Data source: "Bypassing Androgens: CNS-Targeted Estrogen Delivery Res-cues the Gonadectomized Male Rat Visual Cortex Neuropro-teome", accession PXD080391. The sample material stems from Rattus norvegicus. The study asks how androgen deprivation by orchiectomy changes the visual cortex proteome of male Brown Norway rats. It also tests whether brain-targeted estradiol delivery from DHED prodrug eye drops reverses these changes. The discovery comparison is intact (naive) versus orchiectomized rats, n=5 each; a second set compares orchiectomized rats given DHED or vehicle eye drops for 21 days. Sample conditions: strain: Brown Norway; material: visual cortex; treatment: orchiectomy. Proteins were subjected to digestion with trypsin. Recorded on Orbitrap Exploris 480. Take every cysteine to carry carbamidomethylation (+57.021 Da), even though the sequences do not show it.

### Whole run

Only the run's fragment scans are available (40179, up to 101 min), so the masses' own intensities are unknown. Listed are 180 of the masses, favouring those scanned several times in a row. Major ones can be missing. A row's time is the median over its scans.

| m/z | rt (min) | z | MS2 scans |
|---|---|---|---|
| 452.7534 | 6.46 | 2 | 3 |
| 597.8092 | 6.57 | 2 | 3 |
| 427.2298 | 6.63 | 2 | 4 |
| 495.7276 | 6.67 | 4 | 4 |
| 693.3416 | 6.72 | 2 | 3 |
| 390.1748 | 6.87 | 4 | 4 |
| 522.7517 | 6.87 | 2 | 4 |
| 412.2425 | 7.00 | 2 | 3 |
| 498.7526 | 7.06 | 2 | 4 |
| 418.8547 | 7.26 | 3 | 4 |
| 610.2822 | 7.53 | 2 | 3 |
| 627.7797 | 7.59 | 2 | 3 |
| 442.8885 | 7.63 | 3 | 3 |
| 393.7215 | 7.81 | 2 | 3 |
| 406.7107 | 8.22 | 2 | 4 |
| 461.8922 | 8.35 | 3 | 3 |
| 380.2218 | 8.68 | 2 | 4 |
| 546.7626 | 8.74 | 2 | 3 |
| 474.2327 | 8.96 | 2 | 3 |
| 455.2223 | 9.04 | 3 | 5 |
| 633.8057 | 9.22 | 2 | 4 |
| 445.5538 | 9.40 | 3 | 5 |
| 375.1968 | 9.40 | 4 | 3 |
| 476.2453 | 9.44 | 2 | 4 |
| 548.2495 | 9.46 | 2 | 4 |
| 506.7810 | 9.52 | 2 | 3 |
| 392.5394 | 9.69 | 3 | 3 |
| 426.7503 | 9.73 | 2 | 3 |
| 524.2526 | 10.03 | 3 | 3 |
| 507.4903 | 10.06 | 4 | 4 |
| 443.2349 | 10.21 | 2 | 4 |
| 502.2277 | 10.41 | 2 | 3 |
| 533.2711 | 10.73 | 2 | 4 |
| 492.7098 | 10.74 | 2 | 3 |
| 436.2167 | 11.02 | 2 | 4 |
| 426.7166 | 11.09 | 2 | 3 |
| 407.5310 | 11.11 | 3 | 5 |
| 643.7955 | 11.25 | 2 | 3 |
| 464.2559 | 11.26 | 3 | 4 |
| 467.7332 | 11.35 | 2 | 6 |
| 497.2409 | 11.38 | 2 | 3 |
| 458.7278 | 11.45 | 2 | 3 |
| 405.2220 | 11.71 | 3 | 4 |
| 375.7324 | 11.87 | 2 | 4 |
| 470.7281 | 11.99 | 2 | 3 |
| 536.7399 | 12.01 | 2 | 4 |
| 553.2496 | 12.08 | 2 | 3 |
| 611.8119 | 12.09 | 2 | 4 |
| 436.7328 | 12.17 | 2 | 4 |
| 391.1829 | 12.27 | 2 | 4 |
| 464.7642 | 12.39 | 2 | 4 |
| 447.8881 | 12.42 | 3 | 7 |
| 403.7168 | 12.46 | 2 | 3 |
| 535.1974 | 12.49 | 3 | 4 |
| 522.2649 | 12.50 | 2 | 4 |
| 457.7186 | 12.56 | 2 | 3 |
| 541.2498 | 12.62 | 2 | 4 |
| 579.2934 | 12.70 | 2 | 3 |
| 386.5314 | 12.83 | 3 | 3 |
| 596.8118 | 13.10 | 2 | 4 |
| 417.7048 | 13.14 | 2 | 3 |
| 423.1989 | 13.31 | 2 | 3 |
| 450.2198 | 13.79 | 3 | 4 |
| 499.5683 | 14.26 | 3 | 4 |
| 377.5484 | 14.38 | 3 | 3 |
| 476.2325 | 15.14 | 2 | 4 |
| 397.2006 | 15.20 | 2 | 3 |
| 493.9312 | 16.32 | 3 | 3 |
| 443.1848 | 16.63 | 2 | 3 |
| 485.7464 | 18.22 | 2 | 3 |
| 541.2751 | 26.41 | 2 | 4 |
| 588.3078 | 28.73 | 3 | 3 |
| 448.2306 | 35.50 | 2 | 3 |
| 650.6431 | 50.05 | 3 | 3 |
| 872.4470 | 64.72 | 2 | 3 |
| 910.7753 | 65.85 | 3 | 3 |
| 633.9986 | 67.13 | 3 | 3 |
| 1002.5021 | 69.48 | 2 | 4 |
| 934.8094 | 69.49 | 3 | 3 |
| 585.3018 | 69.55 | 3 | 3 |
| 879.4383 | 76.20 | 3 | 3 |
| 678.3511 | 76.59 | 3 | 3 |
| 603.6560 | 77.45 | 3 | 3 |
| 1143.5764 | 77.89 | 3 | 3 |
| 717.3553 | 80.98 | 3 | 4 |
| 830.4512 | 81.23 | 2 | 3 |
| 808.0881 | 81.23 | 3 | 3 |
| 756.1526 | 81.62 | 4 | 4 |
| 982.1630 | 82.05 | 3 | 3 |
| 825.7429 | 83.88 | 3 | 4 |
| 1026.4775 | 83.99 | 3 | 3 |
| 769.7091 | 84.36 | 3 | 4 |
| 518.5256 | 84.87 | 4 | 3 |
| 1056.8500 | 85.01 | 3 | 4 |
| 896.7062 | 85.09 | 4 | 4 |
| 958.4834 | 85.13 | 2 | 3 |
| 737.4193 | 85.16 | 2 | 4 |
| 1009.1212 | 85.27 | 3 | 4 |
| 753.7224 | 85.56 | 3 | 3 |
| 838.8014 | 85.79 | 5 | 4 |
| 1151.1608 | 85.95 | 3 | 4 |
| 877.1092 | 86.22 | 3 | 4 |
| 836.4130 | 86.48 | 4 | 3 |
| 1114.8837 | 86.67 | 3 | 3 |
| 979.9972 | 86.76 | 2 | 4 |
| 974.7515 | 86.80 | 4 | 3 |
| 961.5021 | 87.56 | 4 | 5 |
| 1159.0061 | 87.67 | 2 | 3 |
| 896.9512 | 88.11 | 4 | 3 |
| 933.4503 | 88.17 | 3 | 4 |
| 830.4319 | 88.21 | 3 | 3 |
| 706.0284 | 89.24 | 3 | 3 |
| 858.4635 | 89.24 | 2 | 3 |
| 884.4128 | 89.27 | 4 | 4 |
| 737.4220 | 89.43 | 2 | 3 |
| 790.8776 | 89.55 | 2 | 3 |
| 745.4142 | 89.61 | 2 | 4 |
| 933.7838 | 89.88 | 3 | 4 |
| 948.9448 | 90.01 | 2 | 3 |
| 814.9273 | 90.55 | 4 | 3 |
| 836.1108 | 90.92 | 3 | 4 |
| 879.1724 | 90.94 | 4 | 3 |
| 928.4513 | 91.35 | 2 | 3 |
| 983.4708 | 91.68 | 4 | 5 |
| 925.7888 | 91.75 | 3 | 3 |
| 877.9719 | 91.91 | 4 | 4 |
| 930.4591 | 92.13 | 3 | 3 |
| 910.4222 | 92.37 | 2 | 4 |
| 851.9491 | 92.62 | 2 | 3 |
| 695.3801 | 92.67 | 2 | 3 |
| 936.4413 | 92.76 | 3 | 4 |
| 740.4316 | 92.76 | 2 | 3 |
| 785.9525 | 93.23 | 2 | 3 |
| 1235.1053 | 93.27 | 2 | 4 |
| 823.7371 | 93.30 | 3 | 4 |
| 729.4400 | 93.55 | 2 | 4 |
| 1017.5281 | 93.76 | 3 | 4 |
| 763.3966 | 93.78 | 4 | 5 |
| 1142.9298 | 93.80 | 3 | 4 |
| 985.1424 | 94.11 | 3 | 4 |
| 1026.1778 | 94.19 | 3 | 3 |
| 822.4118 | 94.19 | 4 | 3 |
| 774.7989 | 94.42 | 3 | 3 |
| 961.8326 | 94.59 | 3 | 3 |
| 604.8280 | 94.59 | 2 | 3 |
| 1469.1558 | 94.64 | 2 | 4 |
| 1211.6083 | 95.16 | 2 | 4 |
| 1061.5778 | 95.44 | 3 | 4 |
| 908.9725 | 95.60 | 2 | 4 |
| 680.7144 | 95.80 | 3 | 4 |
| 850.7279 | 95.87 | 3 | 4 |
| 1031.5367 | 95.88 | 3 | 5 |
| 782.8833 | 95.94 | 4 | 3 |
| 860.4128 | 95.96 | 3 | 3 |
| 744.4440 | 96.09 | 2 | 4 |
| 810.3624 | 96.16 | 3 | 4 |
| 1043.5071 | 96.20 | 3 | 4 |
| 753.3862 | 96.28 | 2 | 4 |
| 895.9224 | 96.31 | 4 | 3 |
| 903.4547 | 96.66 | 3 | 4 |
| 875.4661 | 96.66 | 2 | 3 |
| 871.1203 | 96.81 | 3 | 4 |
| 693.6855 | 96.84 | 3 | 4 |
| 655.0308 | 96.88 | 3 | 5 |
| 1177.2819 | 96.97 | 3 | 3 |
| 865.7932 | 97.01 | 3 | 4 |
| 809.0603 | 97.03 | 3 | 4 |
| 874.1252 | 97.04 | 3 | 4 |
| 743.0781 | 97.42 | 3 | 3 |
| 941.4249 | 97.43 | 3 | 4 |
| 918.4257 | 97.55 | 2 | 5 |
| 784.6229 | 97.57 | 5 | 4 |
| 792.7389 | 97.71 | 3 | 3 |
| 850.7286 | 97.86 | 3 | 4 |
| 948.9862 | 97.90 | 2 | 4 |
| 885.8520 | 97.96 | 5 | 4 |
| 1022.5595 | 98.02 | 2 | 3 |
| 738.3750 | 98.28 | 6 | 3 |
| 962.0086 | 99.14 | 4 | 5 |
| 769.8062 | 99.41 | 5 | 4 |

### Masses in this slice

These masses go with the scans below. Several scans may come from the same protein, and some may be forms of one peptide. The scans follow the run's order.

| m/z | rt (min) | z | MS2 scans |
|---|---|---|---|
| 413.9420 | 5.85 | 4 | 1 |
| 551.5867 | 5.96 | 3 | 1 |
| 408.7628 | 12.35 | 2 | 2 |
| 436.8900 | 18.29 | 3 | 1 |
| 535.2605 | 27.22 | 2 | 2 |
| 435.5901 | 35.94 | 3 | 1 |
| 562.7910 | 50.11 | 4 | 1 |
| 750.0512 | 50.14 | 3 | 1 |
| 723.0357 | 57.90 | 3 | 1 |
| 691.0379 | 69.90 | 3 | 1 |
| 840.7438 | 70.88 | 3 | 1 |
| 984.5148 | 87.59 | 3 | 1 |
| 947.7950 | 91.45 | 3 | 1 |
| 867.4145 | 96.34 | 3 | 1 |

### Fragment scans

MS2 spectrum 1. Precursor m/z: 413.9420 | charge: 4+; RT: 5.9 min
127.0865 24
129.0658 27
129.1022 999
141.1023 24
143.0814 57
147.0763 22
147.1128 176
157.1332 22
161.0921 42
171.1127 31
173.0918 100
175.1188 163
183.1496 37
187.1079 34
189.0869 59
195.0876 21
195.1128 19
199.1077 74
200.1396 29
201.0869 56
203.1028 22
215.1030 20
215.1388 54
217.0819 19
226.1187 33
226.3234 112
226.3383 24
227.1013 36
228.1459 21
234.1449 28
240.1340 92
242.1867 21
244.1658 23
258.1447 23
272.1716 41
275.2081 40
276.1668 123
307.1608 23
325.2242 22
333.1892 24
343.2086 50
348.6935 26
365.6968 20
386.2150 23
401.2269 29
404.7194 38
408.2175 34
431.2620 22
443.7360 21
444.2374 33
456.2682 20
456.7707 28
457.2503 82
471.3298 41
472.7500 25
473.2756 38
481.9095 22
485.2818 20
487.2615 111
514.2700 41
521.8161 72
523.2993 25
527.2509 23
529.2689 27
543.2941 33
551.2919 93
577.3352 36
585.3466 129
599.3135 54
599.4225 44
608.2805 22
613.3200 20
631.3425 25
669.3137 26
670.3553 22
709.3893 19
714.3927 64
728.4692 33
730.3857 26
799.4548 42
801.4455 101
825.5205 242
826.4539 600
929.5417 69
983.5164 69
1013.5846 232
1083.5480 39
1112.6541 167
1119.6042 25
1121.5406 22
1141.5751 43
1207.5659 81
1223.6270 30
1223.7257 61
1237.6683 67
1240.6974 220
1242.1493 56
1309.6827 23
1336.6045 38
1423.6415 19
Proposed peptide: AASSESSGDREKDSAR
ID confidence: 90%
Protein: Splicing factor 3b, subunit 2 (Predicted), isoform CRA_a (Sf3b2, A6HZ38)
Fragment ions:
  143.0814 b2
  175.1188 y1
  228.1459 y2-H2O
  333.1892 y3
  1207.5659 y11
  1336.6045 y12
  1423.6415 y13

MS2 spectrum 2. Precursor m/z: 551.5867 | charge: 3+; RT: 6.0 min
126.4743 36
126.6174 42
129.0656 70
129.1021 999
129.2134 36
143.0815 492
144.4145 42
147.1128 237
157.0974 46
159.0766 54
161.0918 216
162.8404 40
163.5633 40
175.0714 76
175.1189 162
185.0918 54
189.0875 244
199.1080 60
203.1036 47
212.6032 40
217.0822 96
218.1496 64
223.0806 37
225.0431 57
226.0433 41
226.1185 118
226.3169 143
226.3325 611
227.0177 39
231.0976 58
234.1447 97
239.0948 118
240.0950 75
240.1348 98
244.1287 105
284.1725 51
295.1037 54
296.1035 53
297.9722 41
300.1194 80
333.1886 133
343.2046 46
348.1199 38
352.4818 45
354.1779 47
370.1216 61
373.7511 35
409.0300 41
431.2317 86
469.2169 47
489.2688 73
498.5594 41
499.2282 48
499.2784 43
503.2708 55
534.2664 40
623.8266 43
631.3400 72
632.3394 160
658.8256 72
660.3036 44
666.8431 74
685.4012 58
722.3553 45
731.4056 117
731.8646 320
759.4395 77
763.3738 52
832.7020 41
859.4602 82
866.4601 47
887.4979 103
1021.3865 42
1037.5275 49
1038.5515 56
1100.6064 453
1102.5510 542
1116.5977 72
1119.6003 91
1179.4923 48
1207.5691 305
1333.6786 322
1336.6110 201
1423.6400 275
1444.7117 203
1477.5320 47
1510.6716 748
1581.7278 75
Same neutral mass as scan 1, at another charge and at about the same time. Shared peaks include that scan's b2, y1, y3, y11, y12 and y13.
Proposed peptide: AASSESSGDREKDSAR
ID confidence: 99%
Protein: Splicing factor 3b, subunit 2 (Predicted), isoform CRA_a (Sf3b2, A6HZ38)
Fragment ions:
  143.0815 b2
  175.1189 y1
  333.1886 y3
  431.2317 y7++
  1207.5691 y11
  1336.6110 y12
  1423.6400 y13
  1510.6716 y14

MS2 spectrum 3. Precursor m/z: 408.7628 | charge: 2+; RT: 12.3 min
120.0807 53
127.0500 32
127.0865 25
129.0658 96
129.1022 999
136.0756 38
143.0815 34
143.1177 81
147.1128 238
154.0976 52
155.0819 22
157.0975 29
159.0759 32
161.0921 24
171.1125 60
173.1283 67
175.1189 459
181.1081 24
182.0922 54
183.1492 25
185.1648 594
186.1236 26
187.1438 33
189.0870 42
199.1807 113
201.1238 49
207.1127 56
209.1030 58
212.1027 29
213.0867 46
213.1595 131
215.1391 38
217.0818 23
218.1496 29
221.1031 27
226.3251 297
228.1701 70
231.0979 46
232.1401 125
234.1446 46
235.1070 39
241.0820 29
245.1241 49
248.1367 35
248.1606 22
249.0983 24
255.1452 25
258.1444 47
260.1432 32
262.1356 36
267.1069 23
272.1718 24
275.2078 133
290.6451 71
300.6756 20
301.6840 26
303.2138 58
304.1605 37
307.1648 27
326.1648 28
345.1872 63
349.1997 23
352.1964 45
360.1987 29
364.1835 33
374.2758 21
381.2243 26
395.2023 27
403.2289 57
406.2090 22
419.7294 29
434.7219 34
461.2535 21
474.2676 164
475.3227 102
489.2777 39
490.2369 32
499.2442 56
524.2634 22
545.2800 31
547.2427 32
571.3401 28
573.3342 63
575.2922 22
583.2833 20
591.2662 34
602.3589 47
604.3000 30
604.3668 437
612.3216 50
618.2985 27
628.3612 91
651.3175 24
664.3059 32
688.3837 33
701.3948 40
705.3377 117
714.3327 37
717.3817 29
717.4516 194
Proposed peptide: VIETVKK
ID confidence: 99%
Protein: Hydroxyacylglutathione hydrolase, mitochondrial (Hagh, O35952)
Fragment ions:
  129.1022 y1-H2O
  147.1128 y1
  185.1648 a2
  213.1595 b2
  275.2078 y2
  374.2758 y3
  475.3227 y4
  604.3668 y5
  717.4516 y6
Further peaks fit a co-eluting peptide: GAKEHGAVAVER (3+), giving b2 129.0658, y1 175.1189, y2 304.1605, y3 403.2289, y4 474.2676, y5 573.3342, b7 651.3175, y7 701.3948

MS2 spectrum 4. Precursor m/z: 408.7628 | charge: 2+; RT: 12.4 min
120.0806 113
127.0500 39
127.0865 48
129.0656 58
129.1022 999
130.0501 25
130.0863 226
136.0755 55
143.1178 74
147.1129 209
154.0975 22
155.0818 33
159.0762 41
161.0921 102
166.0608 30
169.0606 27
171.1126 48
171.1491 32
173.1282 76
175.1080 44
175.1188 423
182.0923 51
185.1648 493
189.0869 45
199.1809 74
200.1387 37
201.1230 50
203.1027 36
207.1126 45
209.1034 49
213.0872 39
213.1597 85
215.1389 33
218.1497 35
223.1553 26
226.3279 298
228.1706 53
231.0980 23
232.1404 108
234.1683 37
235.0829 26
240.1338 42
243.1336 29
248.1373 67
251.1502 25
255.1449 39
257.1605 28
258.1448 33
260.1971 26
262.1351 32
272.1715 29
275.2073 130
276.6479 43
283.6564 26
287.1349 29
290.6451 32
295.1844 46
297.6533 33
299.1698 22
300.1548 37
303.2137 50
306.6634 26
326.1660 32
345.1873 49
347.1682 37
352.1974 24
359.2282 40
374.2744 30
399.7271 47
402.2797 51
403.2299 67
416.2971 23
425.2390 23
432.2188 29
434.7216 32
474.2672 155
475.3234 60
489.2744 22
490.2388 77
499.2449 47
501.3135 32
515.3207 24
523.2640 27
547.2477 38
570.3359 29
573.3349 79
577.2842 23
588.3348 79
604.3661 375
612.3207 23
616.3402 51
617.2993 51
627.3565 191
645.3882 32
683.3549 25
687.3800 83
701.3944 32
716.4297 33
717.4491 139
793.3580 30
Same precursor as scan 3 and at about the same time. The peaks in common include that scan's b2, y1, y2, y3, y4, y5 and y6.
Proposed peptide: VIETVKK
ID confidence: 99%
Protein: Hydroxyacylglutathione hydrolase, mitochondrial (Hagh, O35952)
Fragment ions:
  129.1022 y1-H2O
  130.0863 y1-NH3
  147.1129 y1
  185.1648 a2
  213.1597 b2
  275.2073 y2
  359.2282 y6++
  374.2744 y3
  425.2390 b4-H2O
  475.3234 y4
  604.3661 y5
  717.4491 y6
Further peaks fit a co-eluting peptide: GAKEHGAVAVER (3+), giving b2 129.0656, y1 175.1188, b3 257.1605, y3 403.2299, y4 474.2672, b5 523.2640, y5 573.3349, y7 701.3944

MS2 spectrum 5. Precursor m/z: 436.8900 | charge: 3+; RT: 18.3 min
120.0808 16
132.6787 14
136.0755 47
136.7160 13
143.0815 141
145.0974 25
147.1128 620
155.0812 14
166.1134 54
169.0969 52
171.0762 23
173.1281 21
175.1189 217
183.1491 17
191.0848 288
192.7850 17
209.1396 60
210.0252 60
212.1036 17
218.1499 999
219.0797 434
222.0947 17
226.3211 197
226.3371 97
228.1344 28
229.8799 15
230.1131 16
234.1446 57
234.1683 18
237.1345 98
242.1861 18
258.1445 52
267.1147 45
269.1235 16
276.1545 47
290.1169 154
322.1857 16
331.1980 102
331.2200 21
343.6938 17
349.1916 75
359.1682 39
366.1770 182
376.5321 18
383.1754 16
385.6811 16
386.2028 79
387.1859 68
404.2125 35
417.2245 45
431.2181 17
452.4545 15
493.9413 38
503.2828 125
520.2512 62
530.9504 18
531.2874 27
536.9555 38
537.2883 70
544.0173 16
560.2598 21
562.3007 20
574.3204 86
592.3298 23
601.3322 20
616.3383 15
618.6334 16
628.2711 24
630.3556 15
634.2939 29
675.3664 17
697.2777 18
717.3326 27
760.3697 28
Proposed peptide: HVEPGNTAVQEK
ID confidence: 99%
Protein: Hydroxyacylglutathione hydrolase, mitochondrial (Hagh, O35952)
Fragment ions:
  147.1128 y1
  209.1396 a2
  237.1345 b2
  258.1445 y2-H2O
  269.1235 int. PGN
  276.1545 y2
  359.1682 b7-H2O++
  366.1770 b3
  386.2028 y3-H2O
  387.1859 y3-NH3
  404.2125 y3
  431.2181 precursor-NH3+++
  503.2828 y4
  520.2512 b5
  574.3204 y5
  634.2939 b6
  675.3664 y6
  717.3326 b7-H2O

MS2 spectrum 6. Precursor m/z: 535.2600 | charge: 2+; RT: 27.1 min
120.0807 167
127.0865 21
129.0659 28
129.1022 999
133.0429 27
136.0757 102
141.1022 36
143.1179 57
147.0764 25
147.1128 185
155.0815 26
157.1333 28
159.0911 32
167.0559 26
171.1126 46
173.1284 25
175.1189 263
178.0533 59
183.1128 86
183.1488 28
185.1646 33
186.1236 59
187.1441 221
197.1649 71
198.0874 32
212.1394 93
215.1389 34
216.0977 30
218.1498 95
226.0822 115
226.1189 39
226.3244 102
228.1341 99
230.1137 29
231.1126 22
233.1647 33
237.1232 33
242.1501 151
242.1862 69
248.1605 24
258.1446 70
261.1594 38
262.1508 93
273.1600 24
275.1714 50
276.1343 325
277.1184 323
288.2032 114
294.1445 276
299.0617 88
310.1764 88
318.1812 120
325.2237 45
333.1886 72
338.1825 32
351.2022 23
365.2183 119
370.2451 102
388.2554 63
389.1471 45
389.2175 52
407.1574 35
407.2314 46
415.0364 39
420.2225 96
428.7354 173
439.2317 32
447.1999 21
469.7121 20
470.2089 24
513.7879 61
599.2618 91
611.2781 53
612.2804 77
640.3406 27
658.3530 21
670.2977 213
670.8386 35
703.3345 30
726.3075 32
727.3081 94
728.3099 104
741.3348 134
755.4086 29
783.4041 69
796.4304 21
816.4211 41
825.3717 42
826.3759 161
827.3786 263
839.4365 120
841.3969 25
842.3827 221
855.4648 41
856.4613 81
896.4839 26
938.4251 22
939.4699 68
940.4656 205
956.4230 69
Proposed peptide: LNTAACTYR
ID confidence: 99%
Protein: RIMS-binding protein 2 (Rimbp2, Q9JIR1)
Fragment ions:
  133.0429 C(cam) immonium
  136.0757 Y immonium
  175.1189 y1
  228.1341 b2
  338.1825 y2
  439.2317 y3
  469.7121 y8-H2O++
  599.2618 y4
  670.2977 y5
  741.3348 y6
  842.3827 y7
  956.4230 y8
Further peaks fit a co-eluting peptide: KLVDYDSAR (2+), giving b2 242.1862, y3 333.1886, y5 611.2781, y6 726.3075, y7 825.3717

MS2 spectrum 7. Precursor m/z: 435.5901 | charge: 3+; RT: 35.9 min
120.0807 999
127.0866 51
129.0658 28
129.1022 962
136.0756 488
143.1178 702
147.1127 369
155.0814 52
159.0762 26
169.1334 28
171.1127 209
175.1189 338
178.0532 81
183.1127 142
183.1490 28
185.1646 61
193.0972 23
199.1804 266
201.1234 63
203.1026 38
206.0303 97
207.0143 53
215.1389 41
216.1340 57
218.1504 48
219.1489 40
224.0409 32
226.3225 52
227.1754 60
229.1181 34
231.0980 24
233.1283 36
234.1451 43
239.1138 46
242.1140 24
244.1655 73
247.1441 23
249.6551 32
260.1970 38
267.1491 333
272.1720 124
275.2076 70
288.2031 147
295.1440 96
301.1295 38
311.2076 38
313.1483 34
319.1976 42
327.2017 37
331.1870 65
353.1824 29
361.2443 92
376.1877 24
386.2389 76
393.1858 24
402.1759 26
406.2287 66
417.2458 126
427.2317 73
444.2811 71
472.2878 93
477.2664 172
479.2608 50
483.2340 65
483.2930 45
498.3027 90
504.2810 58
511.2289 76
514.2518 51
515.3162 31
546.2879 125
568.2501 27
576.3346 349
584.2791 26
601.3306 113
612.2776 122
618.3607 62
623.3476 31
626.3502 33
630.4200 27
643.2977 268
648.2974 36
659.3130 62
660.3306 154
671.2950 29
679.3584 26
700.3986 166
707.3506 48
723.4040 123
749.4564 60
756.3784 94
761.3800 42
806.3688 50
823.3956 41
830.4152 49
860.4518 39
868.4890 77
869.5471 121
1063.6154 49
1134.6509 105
Proposed peptide: GIAGEKFDIVKK
ID confidence: 90%
Protein: Arfaptin-2 (Arfip2, Q6AY65)
Fragment ions:
  120.0807 F immonium
  129.1022 y1-H2O
  143.1178 a2
  147.1127 y1
  171.1127 b2
  275.2076 y2
  376.1877 int. FDI
  504.2810 int. KFDI
  749.4564 y6
  1063.6154 y9
  1134.6509 y10
Further peaks fit a co-eluting peptide: FFVASTAK (2+), giving y2 218.1504, b2 295.1440, y3 319.1976, y4 406.2287, y5 477.2664, y6 576.3346, y7 723.4040

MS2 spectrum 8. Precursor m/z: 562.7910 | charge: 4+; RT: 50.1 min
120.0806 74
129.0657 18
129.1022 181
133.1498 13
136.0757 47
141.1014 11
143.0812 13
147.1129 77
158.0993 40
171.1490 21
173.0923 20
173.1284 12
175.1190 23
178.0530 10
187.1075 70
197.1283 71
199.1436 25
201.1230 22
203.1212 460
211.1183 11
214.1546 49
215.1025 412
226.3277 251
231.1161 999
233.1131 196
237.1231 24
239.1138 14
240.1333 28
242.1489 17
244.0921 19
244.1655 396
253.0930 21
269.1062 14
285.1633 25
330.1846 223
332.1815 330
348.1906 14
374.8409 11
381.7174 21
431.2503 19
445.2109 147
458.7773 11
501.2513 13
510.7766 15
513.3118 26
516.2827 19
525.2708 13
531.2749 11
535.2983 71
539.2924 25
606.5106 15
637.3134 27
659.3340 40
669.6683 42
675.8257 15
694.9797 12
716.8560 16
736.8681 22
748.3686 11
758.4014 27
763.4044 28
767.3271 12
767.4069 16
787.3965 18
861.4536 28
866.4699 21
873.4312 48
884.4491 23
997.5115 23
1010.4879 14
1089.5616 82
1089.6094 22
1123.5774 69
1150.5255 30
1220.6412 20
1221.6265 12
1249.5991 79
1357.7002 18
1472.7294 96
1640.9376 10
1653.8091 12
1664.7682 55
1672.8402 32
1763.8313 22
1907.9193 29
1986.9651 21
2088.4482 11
Proposed peptide: QLVARPDVVEMHDVTAQDPK
ID confidence: 90%
Protein: Splicing factor 3b, subunit 2 (Predicted), isoform CRA_a (Sf3b2, A6HZ38)
Fragment ions:
  129.1022 y1-H2O
  147.1129 y1
  214.1546 a2
  242.1489 b2
  244.1655 y2
  381.7174 b7-H2O++
  431.2503 b8-H2O++
  659.3340 y6
  669.6683 y18+++
  736.8681 b13-H2O++
  758.4014 y7
  763.4044 b7-NH3
  873.4312 y8
  1010.4879 y9
  1089.6094 b10-H2O
  1220.6412 b11-H2O
  1221.6265 b11-NH3
  1357.7002 b12-H2O
  1472.7294 b13-H2O
  1672.8402 b15-H2O
  1907.9193 y17
  1986.9651 b18-H2O

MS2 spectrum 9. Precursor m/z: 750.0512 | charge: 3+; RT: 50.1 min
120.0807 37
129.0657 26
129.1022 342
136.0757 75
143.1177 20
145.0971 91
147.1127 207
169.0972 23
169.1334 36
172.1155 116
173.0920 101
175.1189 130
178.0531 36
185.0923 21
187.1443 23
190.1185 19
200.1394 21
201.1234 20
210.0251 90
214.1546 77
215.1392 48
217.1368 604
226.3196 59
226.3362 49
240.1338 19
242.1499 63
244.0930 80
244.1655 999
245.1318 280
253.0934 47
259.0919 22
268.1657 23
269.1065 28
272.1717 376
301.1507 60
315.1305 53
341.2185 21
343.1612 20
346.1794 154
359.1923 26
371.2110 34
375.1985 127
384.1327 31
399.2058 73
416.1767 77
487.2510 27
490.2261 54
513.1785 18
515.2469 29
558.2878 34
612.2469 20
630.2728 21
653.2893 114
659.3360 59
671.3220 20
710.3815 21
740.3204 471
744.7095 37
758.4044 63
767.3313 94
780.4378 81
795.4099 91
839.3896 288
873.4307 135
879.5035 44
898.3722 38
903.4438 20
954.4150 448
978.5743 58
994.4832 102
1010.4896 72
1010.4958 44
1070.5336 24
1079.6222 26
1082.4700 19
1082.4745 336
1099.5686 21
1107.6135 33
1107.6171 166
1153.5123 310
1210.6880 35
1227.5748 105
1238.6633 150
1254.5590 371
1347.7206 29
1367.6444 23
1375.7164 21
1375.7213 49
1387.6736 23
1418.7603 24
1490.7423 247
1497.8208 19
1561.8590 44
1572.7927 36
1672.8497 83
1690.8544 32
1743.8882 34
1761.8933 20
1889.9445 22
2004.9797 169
The same neutral mass as scan 8, in a different charge state and at about the same time. Shared peaks include scan 8's b2, y1, y2, y6, y7, y8 and y9.
Proposed peptide: QLVARPDVVEMHDVTAQDPK
ID confidence: 99%
Protein: Splicing factor 3b, subunit 2 (Predicted), isoform CRA_a (Sf3b2, A6HZ38)
Fragment ions:
  129.1022 y1-H2O
  147.1127 y1
  214.1546 a2
  242.1499 b2
  244.1655 y2
  301.1507 int. TAQ
  315.1305 int. AQD
  341.2185 b3
  359.1923 y3
  384.1327 int. MHD
  416.1767 int. TAQD
  487.2510 y4
  513.1785 int. EMHD
  558.2878 y5
  659.3360 y6
  758.4044 y7
  780.4378 b7
  795.4099 b14++
  873.4307 y8
  879.5035 b8
  978.5743 b9
  994.4832 b18-NH3++
  1010.4896 y9
  1079.6222 a10
  1107.6171 b10
  1238.6633 b11
  1347.7206 a12
  1375.7164 b12
  1490.7423 b13
  1572.7927 b14-NH3
  1672.8497 b15-H2O
  1690.8544 b15
  1743.8882 b16-H2O
  1761.8933 b16
  1889.9445 b17
  2004.9797 b18

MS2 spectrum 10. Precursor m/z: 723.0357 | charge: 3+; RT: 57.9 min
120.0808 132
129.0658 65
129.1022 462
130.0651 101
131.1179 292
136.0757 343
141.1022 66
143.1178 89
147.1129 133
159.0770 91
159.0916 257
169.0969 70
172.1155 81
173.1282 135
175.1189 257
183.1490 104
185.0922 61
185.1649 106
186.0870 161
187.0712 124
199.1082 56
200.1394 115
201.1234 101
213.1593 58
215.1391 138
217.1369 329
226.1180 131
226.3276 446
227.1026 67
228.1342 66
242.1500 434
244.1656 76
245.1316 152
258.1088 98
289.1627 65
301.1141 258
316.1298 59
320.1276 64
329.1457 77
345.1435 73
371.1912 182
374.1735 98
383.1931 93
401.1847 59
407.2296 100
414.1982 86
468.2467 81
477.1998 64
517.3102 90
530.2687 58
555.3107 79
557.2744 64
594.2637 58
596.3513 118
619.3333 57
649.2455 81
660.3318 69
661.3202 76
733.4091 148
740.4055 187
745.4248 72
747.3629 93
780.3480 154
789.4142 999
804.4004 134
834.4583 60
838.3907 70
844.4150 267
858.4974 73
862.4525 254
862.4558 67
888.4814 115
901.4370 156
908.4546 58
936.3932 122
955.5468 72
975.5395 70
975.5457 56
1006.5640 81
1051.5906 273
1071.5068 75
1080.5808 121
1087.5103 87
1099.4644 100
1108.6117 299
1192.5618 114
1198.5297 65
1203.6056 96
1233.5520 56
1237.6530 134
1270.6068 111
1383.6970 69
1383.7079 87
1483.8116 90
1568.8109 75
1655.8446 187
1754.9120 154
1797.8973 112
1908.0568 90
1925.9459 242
Proposed peptide: LQQASRPAIDWGPSLEENR
ID confidence: 99%
Protein: Sodium-dependent proline transporter (Slc6a7, P28573)
Fragment ions:
  159.0916 W immonium
  175.1189 y1
  242.1500 b2
  289.1627 y2
  414.1982 y7-NH3++
  660.3318 y5
  747.3629 y6
  834.4583 b8-H2O
  844.4150 y7
  901.4370 y8
  1080.5808 b10
  1087.5103 y9
  1797.8973 y16
  1925.9459 y17

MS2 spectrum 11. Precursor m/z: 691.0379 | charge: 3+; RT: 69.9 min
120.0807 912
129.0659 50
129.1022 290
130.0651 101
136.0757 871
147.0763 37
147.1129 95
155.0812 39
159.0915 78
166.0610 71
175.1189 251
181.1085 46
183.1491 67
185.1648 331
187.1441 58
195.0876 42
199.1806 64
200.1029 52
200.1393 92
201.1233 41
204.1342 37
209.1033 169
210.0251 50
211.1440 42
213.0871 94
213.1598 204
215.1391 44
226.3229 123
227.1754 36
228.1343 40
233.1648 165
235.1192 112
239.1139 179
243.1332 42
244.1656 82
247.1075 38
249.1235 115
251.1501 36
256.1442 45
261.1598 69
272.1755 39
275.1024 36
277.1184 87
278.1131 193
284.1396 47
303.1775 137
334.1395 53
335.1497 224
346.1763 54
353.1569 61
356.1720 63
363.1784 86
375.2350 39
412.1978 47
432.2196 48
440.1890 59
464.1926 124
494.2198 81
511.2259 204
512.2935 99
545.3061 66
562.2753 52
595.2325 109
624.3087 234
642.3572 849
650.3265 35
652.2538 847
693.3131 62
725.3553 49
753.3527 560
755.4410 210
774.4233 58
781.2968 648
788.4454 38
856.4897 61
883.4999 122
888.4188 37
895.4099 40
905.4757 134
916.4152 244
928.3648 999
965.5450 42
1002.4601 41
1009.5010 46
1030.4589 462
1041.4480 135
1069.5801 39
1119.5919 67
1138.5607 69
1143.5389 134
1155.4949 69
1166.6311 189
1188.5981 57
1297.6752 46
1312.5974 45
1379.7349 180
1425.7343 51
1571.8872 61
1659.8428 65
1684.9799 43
Proposed peptide: VLAQPHQMPWQLPLEQR
ID confidence: 99%
Protein: RIMS-binding protein 2 (Rimbp2, Q9JIR1)
Fragment ions:
  159.0915 W immonium
  175.1189 y1
  185.1648 a2
  213.1598 b2
  303.1775 y2
  363.1784 int. QPH
  412.1978 int. PWQ
  432.2196 y3
  494.2198 int. PHQM
  545.3061 y4
  642.3572 y5
  755.4410 y6
  774.4233 b7
  883.4999 y7
  1069.5801 y8
  1166.6311 y9
  1188.5981 b10
  1297.6752 y10
  1425.7343 y11
  1659.8428 y13
Further peaks fit a co-eluting peptide: THNSALEYNIFEGMECR (3+), giving b2 239.1139, y2 335.1497, b3 353.1569, b4 440.1890, y3 464.1926, b5 511.2259, y4 595.2325, b6 624.3087, y5 652.2538, b7 753.3527, y6 781.2968, b8 916.4152, y7 928.3648, b9 1030.4589, y8 1041.4480, b10 1143.5389, y9 1155.4949

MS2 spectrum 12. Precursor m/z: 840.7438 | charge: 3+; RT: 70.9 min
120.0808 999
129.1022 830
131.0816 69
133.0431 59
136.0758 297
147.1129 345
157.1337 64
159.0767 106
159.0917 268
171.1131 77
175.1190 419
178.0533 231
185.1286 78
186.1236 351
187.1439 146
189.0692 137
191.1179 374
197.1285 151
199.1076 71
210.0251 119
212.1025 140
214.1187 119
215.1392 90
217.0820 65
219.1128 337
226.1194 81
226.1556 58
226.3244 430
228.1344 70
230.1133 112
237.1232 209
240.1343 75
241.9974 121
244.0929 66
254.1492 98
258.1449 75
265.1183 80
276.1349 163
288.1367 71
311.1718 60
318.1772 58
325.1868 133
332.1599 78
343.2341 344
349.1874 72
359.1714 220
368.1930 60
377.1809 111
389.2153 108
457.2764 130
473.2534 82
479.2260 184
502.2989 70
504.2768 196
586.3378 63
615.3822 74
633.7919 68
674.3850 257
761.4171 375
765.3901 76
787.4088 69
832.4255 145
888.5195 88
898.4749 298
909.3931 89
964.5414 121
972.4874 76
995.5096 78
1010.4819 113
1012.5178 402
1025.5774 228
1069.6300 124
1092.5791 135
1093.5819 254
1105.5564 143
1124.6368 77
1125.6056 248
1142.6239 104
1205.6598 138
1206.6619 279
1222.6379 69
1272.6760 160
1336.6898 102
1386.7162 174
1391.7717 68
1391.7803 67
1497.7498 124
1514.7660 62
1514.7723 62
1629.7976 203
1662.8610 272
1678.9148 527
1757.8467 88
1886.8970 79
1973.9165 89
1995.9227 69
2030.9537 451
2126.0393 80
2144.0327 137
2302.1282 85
Proposed peptide: FAGTLGSEQDQNFLNHSGISLER
ID confidence: 99%
Protein: RIMS-binding protein 2 (Rimbp2, Q9JIR1)
Fragment ions:
  120.0808 F immonium
  175.1190 y1
  191.1179 a2
  212.1025 int. AGT-H2O
  219.1128 b2
  230.1133 int. AGT
  240.1343 int. LGS-H2O
  258.1449 int. LGS
  276.1349 b3
  349.1874 a4
  359.1714 b4-H2O
  377.1809 b4
  504.2768 y4
  674.3850 y6
  761.4171 y7
  898.4749 y8
  1012.5178 y9
  1125.6056 y10
  1272.6760 y11
  1386.7162 y12
  1497.7498 y13-NH3
  1514.7723 y13
  1629.7976 y14
  1757.8467 y15
  1886.8970 y16
  1973.9165 y17
  2030.9537 y18
  2126.0393 y19-H2O
  2144.0327 y19
  2302.1282 y21
Further peaks fit a co-eluting peptide: MGVGKLEMYVLNPVK (2+), giving y1 147.1129, b2 189.0692, b3 288.1367, y3 343.2341, y4 457.2764, b5 473.2534, b6 586.3378, y9 1092.5791, y10 1205.6598

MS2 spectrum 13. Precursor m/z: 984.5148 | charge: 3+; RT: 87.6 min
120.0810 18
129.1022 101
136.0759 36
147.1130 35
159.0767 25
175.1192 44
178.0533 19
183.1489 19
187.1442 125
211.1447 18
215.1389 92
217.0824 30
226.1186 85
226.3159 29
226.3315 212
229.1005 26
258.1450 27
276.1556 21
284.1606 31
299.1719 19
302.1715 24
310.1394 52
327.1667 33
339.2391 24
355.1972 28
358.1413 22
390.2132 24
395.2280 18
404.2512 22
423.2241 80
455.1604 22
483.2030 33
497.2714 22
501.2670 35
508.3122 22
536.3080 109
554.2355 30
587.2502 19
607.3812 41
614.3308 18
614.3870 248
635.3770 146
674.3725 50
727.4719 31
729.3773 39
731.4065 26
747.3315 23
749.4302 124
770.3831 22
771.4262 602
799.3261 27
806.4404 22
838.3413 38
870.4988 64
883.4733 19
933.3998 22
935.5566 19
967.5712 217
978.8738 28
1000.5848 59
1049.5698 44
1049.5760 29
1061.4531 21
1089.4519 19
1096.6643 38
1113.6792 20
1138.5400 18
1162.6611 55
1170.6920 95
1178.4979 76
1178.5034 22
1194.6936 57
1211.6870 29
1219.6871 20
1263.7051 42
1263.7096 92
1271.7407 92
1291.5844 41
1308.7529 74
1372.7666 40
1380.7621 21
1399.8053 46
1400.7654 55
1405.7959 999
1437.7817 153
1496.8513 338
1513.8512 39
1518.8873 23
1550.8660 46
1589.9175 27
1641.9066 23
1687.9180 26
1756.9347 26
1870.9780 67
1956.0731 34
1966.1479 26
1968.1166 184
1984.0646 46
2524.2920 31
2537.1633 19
Proposed peptide: TLSAQGESMDSALAAIPPDLLVPPAPHPR
ID confidence: 99%
Protein: RIMS-binding protein 2 (Rimbp2, Q9JIR1)
Fragment ions:
  175.1192 y1
  187.1442 a2
  215.1389 b2
  284.1606 b3-H2O
  302.1715 b3
  310.1394 int. PPD
  355.1972 b4-H2O
  423.2241 int. IPPD
  501.2670 b5
  536.3080 int. PPDLL
  635.3770 int. PPDLLV
  674.3725 y6
  771.4262 y7
  870.4988 y8
  1089.4519 b11-H2O
  1096.6643 y10
  1178.4979 b12
  1211.6870 y11
  1291.5844 b13
  1308.7529 y12
  1405.7959 y13
  1518.8873 y14
  1589.9175 y15

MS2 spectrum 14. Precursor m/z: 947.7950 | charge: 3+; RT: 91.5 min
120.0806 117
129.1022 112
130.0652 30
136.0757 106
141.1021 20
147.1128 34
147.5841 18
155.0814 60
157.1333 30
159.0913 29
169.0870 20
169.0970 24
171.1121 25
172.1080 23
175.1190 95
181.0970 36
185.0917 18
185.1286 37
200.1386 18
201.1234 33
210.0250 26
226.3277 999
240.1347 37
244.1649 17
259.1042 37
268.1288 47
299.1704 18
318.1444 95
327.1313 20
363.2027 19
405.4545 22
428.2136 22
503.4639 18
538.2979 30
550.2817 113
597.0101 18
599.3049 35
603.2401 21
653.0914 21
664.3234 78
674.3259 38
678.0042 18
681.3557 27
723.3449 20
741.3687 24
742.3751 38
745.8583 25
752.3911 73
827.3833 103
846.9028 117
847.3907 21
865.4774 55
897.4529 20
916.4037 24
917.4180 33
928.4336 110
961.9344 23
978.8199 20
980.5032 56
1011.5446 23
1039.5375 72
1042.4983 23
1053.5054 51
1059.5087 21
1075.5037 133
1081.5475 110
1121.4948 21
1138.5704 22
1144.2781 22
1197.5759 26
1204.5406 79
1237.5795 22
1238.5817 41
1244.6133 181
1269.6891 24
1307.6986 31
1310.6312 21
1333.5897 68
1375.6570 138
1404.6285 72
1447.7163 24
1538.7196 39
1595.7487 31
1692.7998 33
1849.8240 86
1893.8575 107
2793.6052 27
Proposed peptide: EKNAIGEPTVPSTLAEEFTYNPFMR
ID confidence: 90%
Protein: Hydroxyacylglutathione hydrolase, mitochondrial (Hagh, O35952)
Fragment ions:
  120.0806 F immonium
  136.0757 Y immonium
  175.1190 y1
  240.1347 b2-H2O
  299.1704 int. NAI
  538.2979 b5-H2O
  550.2817 y4
  599.3049 int. PSTLAE
  664.3234 y5
  742.3751 b7
  827.3833 y6
  928.4336 y7
  1011.5446 a10
  1039.5375 b10
  1075.5037 y8
  1204.5406 y9
  1333.5897 y10
  1404.6285 y11

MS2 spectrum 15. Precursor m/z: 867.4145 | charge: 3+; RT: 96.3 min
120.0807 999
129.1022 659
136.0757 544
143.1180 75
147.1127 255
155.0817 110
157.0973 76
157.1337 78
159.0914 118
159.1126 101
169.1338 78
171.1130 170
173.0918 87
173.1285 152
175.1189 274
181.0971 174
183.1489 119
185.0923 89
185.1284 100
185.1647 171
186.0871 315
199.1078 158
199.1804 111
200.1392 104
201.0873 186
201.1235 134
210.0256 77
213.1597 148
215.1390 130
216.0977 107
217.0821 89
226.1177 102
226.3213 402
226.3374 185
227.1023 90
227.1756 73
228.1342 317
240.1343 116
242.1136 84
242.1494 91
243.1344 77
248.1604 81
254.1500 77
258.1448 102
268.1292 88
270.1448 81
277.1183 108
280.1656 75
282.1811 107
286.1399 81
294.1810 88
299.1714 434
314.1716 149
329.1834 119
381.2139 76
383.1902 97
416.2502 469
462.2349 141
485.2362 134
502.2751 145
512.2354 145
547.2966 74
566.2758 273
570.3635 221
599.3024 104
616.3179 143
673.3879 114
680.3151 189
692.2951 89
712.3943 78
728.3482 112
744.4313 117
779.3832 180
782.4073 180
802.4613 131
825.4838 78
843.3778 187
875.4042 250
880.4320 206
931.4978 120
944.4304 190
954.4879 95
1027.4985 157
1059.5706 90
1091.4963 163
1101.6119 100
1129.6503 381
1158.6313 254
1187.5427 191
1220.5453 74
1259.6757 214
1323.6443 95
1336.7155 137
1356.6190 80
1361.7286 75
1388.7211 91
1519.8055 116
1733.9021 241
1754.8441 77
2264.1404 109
Proposed peptide: NAIGEPTVPSTLAEEFTYNPFM(ox)R
ID confidence: 99%
Protein: Hydroxyacylglutathione hydrolase, mitochondrial (Hagh, O35952)
Fragment ions:
  120.0807 F immonium
  136.0757 Y immonium
  175.1189 y1
  186.0871 b2
  242.1494 int. AIG
  268.1292 int. PST-H2O
  286.1399 int. PST
  299.1714 b3
  314.1716 int. LAE
  485.2362 b5
  502.2751 y4-CH4SO
  566.2758 y4
  599.3024 int. PSTLAE
  616.3179 y5-CH4SO
  680.3151 y5
  779.3832 y6-CH4SO
  782.4073 b8
  843.3778 y6
  880.4320 y7-CH4SO
  944.4304 y7
  1027.4985 y8-CH4SO
  1091.4963 y8
  1220.5453 y9
  1356.6190 y11-CH4SO
  1754.8441 y15-CH4SO

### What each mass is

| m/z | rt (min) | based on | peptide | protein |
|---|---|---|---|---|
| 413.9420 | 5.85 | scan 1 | AASSESSGDREKDSAR | Sf3b2 |
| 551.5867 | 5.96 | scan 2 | AASSESSGDREKDSAR | Sf3b2 |
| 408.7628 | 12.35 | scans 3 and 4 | VIETVKK | Hagh |
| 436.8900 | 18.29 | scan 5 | HVEPGNTAVQEK | Hagh |
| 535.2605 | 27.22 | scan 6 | LNTAACTYR | Rimbp2 |
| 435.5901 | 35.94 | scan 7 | GIAGEKFDIVKK | Arfip2 |
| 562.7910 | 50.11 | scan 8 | QLVARPDVVEMHDVTAQDPK | Sf3b2 |
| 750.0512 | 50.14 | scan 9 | QLVARPDVVEMHDVTAQDPK | Sf3b2 |
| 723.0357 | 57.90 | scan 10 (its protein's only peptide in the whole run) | LQQASRPAIDWGPSLEENR | Slc6a7 (rests on one peptide) |
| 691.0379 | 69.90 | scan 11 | VLAQPHQMPWQLPLEQR | Rimbp2 |
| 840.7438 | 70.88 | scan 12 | FAGTLGSEQDQNFLNHSGISLER | Rimbp2 |
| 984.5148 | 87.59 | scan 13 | TLSAQGESMDSALAAIPPDLLVPPAPHPR | Rimbp2 |
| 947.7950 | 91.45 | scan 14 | EKNAIGEPTVPSTLAEEFTYNPFMR | Hagh |
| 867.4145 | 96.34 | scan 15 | NAIGEPTVPSTLAEEFTYNPFM(ox)R | Hagh |

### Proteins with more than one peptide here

- Scans 1, 2, 8 and 9: 2 peptides of Splicing factor 3b, subunit 2 (Predicted), isoform CRA_a (Sf3b2, A6HZ38). These scans cover residues 324-339 and 450-469 of its 878 residues.
- Scans 3, 4, 5, 14 and 15: 4 peptides of Hydroxyacylglutathione hydrolase, mitochondrial (Hagh, O35952). These scans cover residues 85-91, 234-245 and 251-275 of its 309 residues.
- Scans 6, 11, 12 and 13: 4 peptides of RIMS-binding protein 2 (Rimbp2, Q9JIR1). These scans cover residues 236-258, 354-362, 451-467 and 563-591 of its 1049 residues.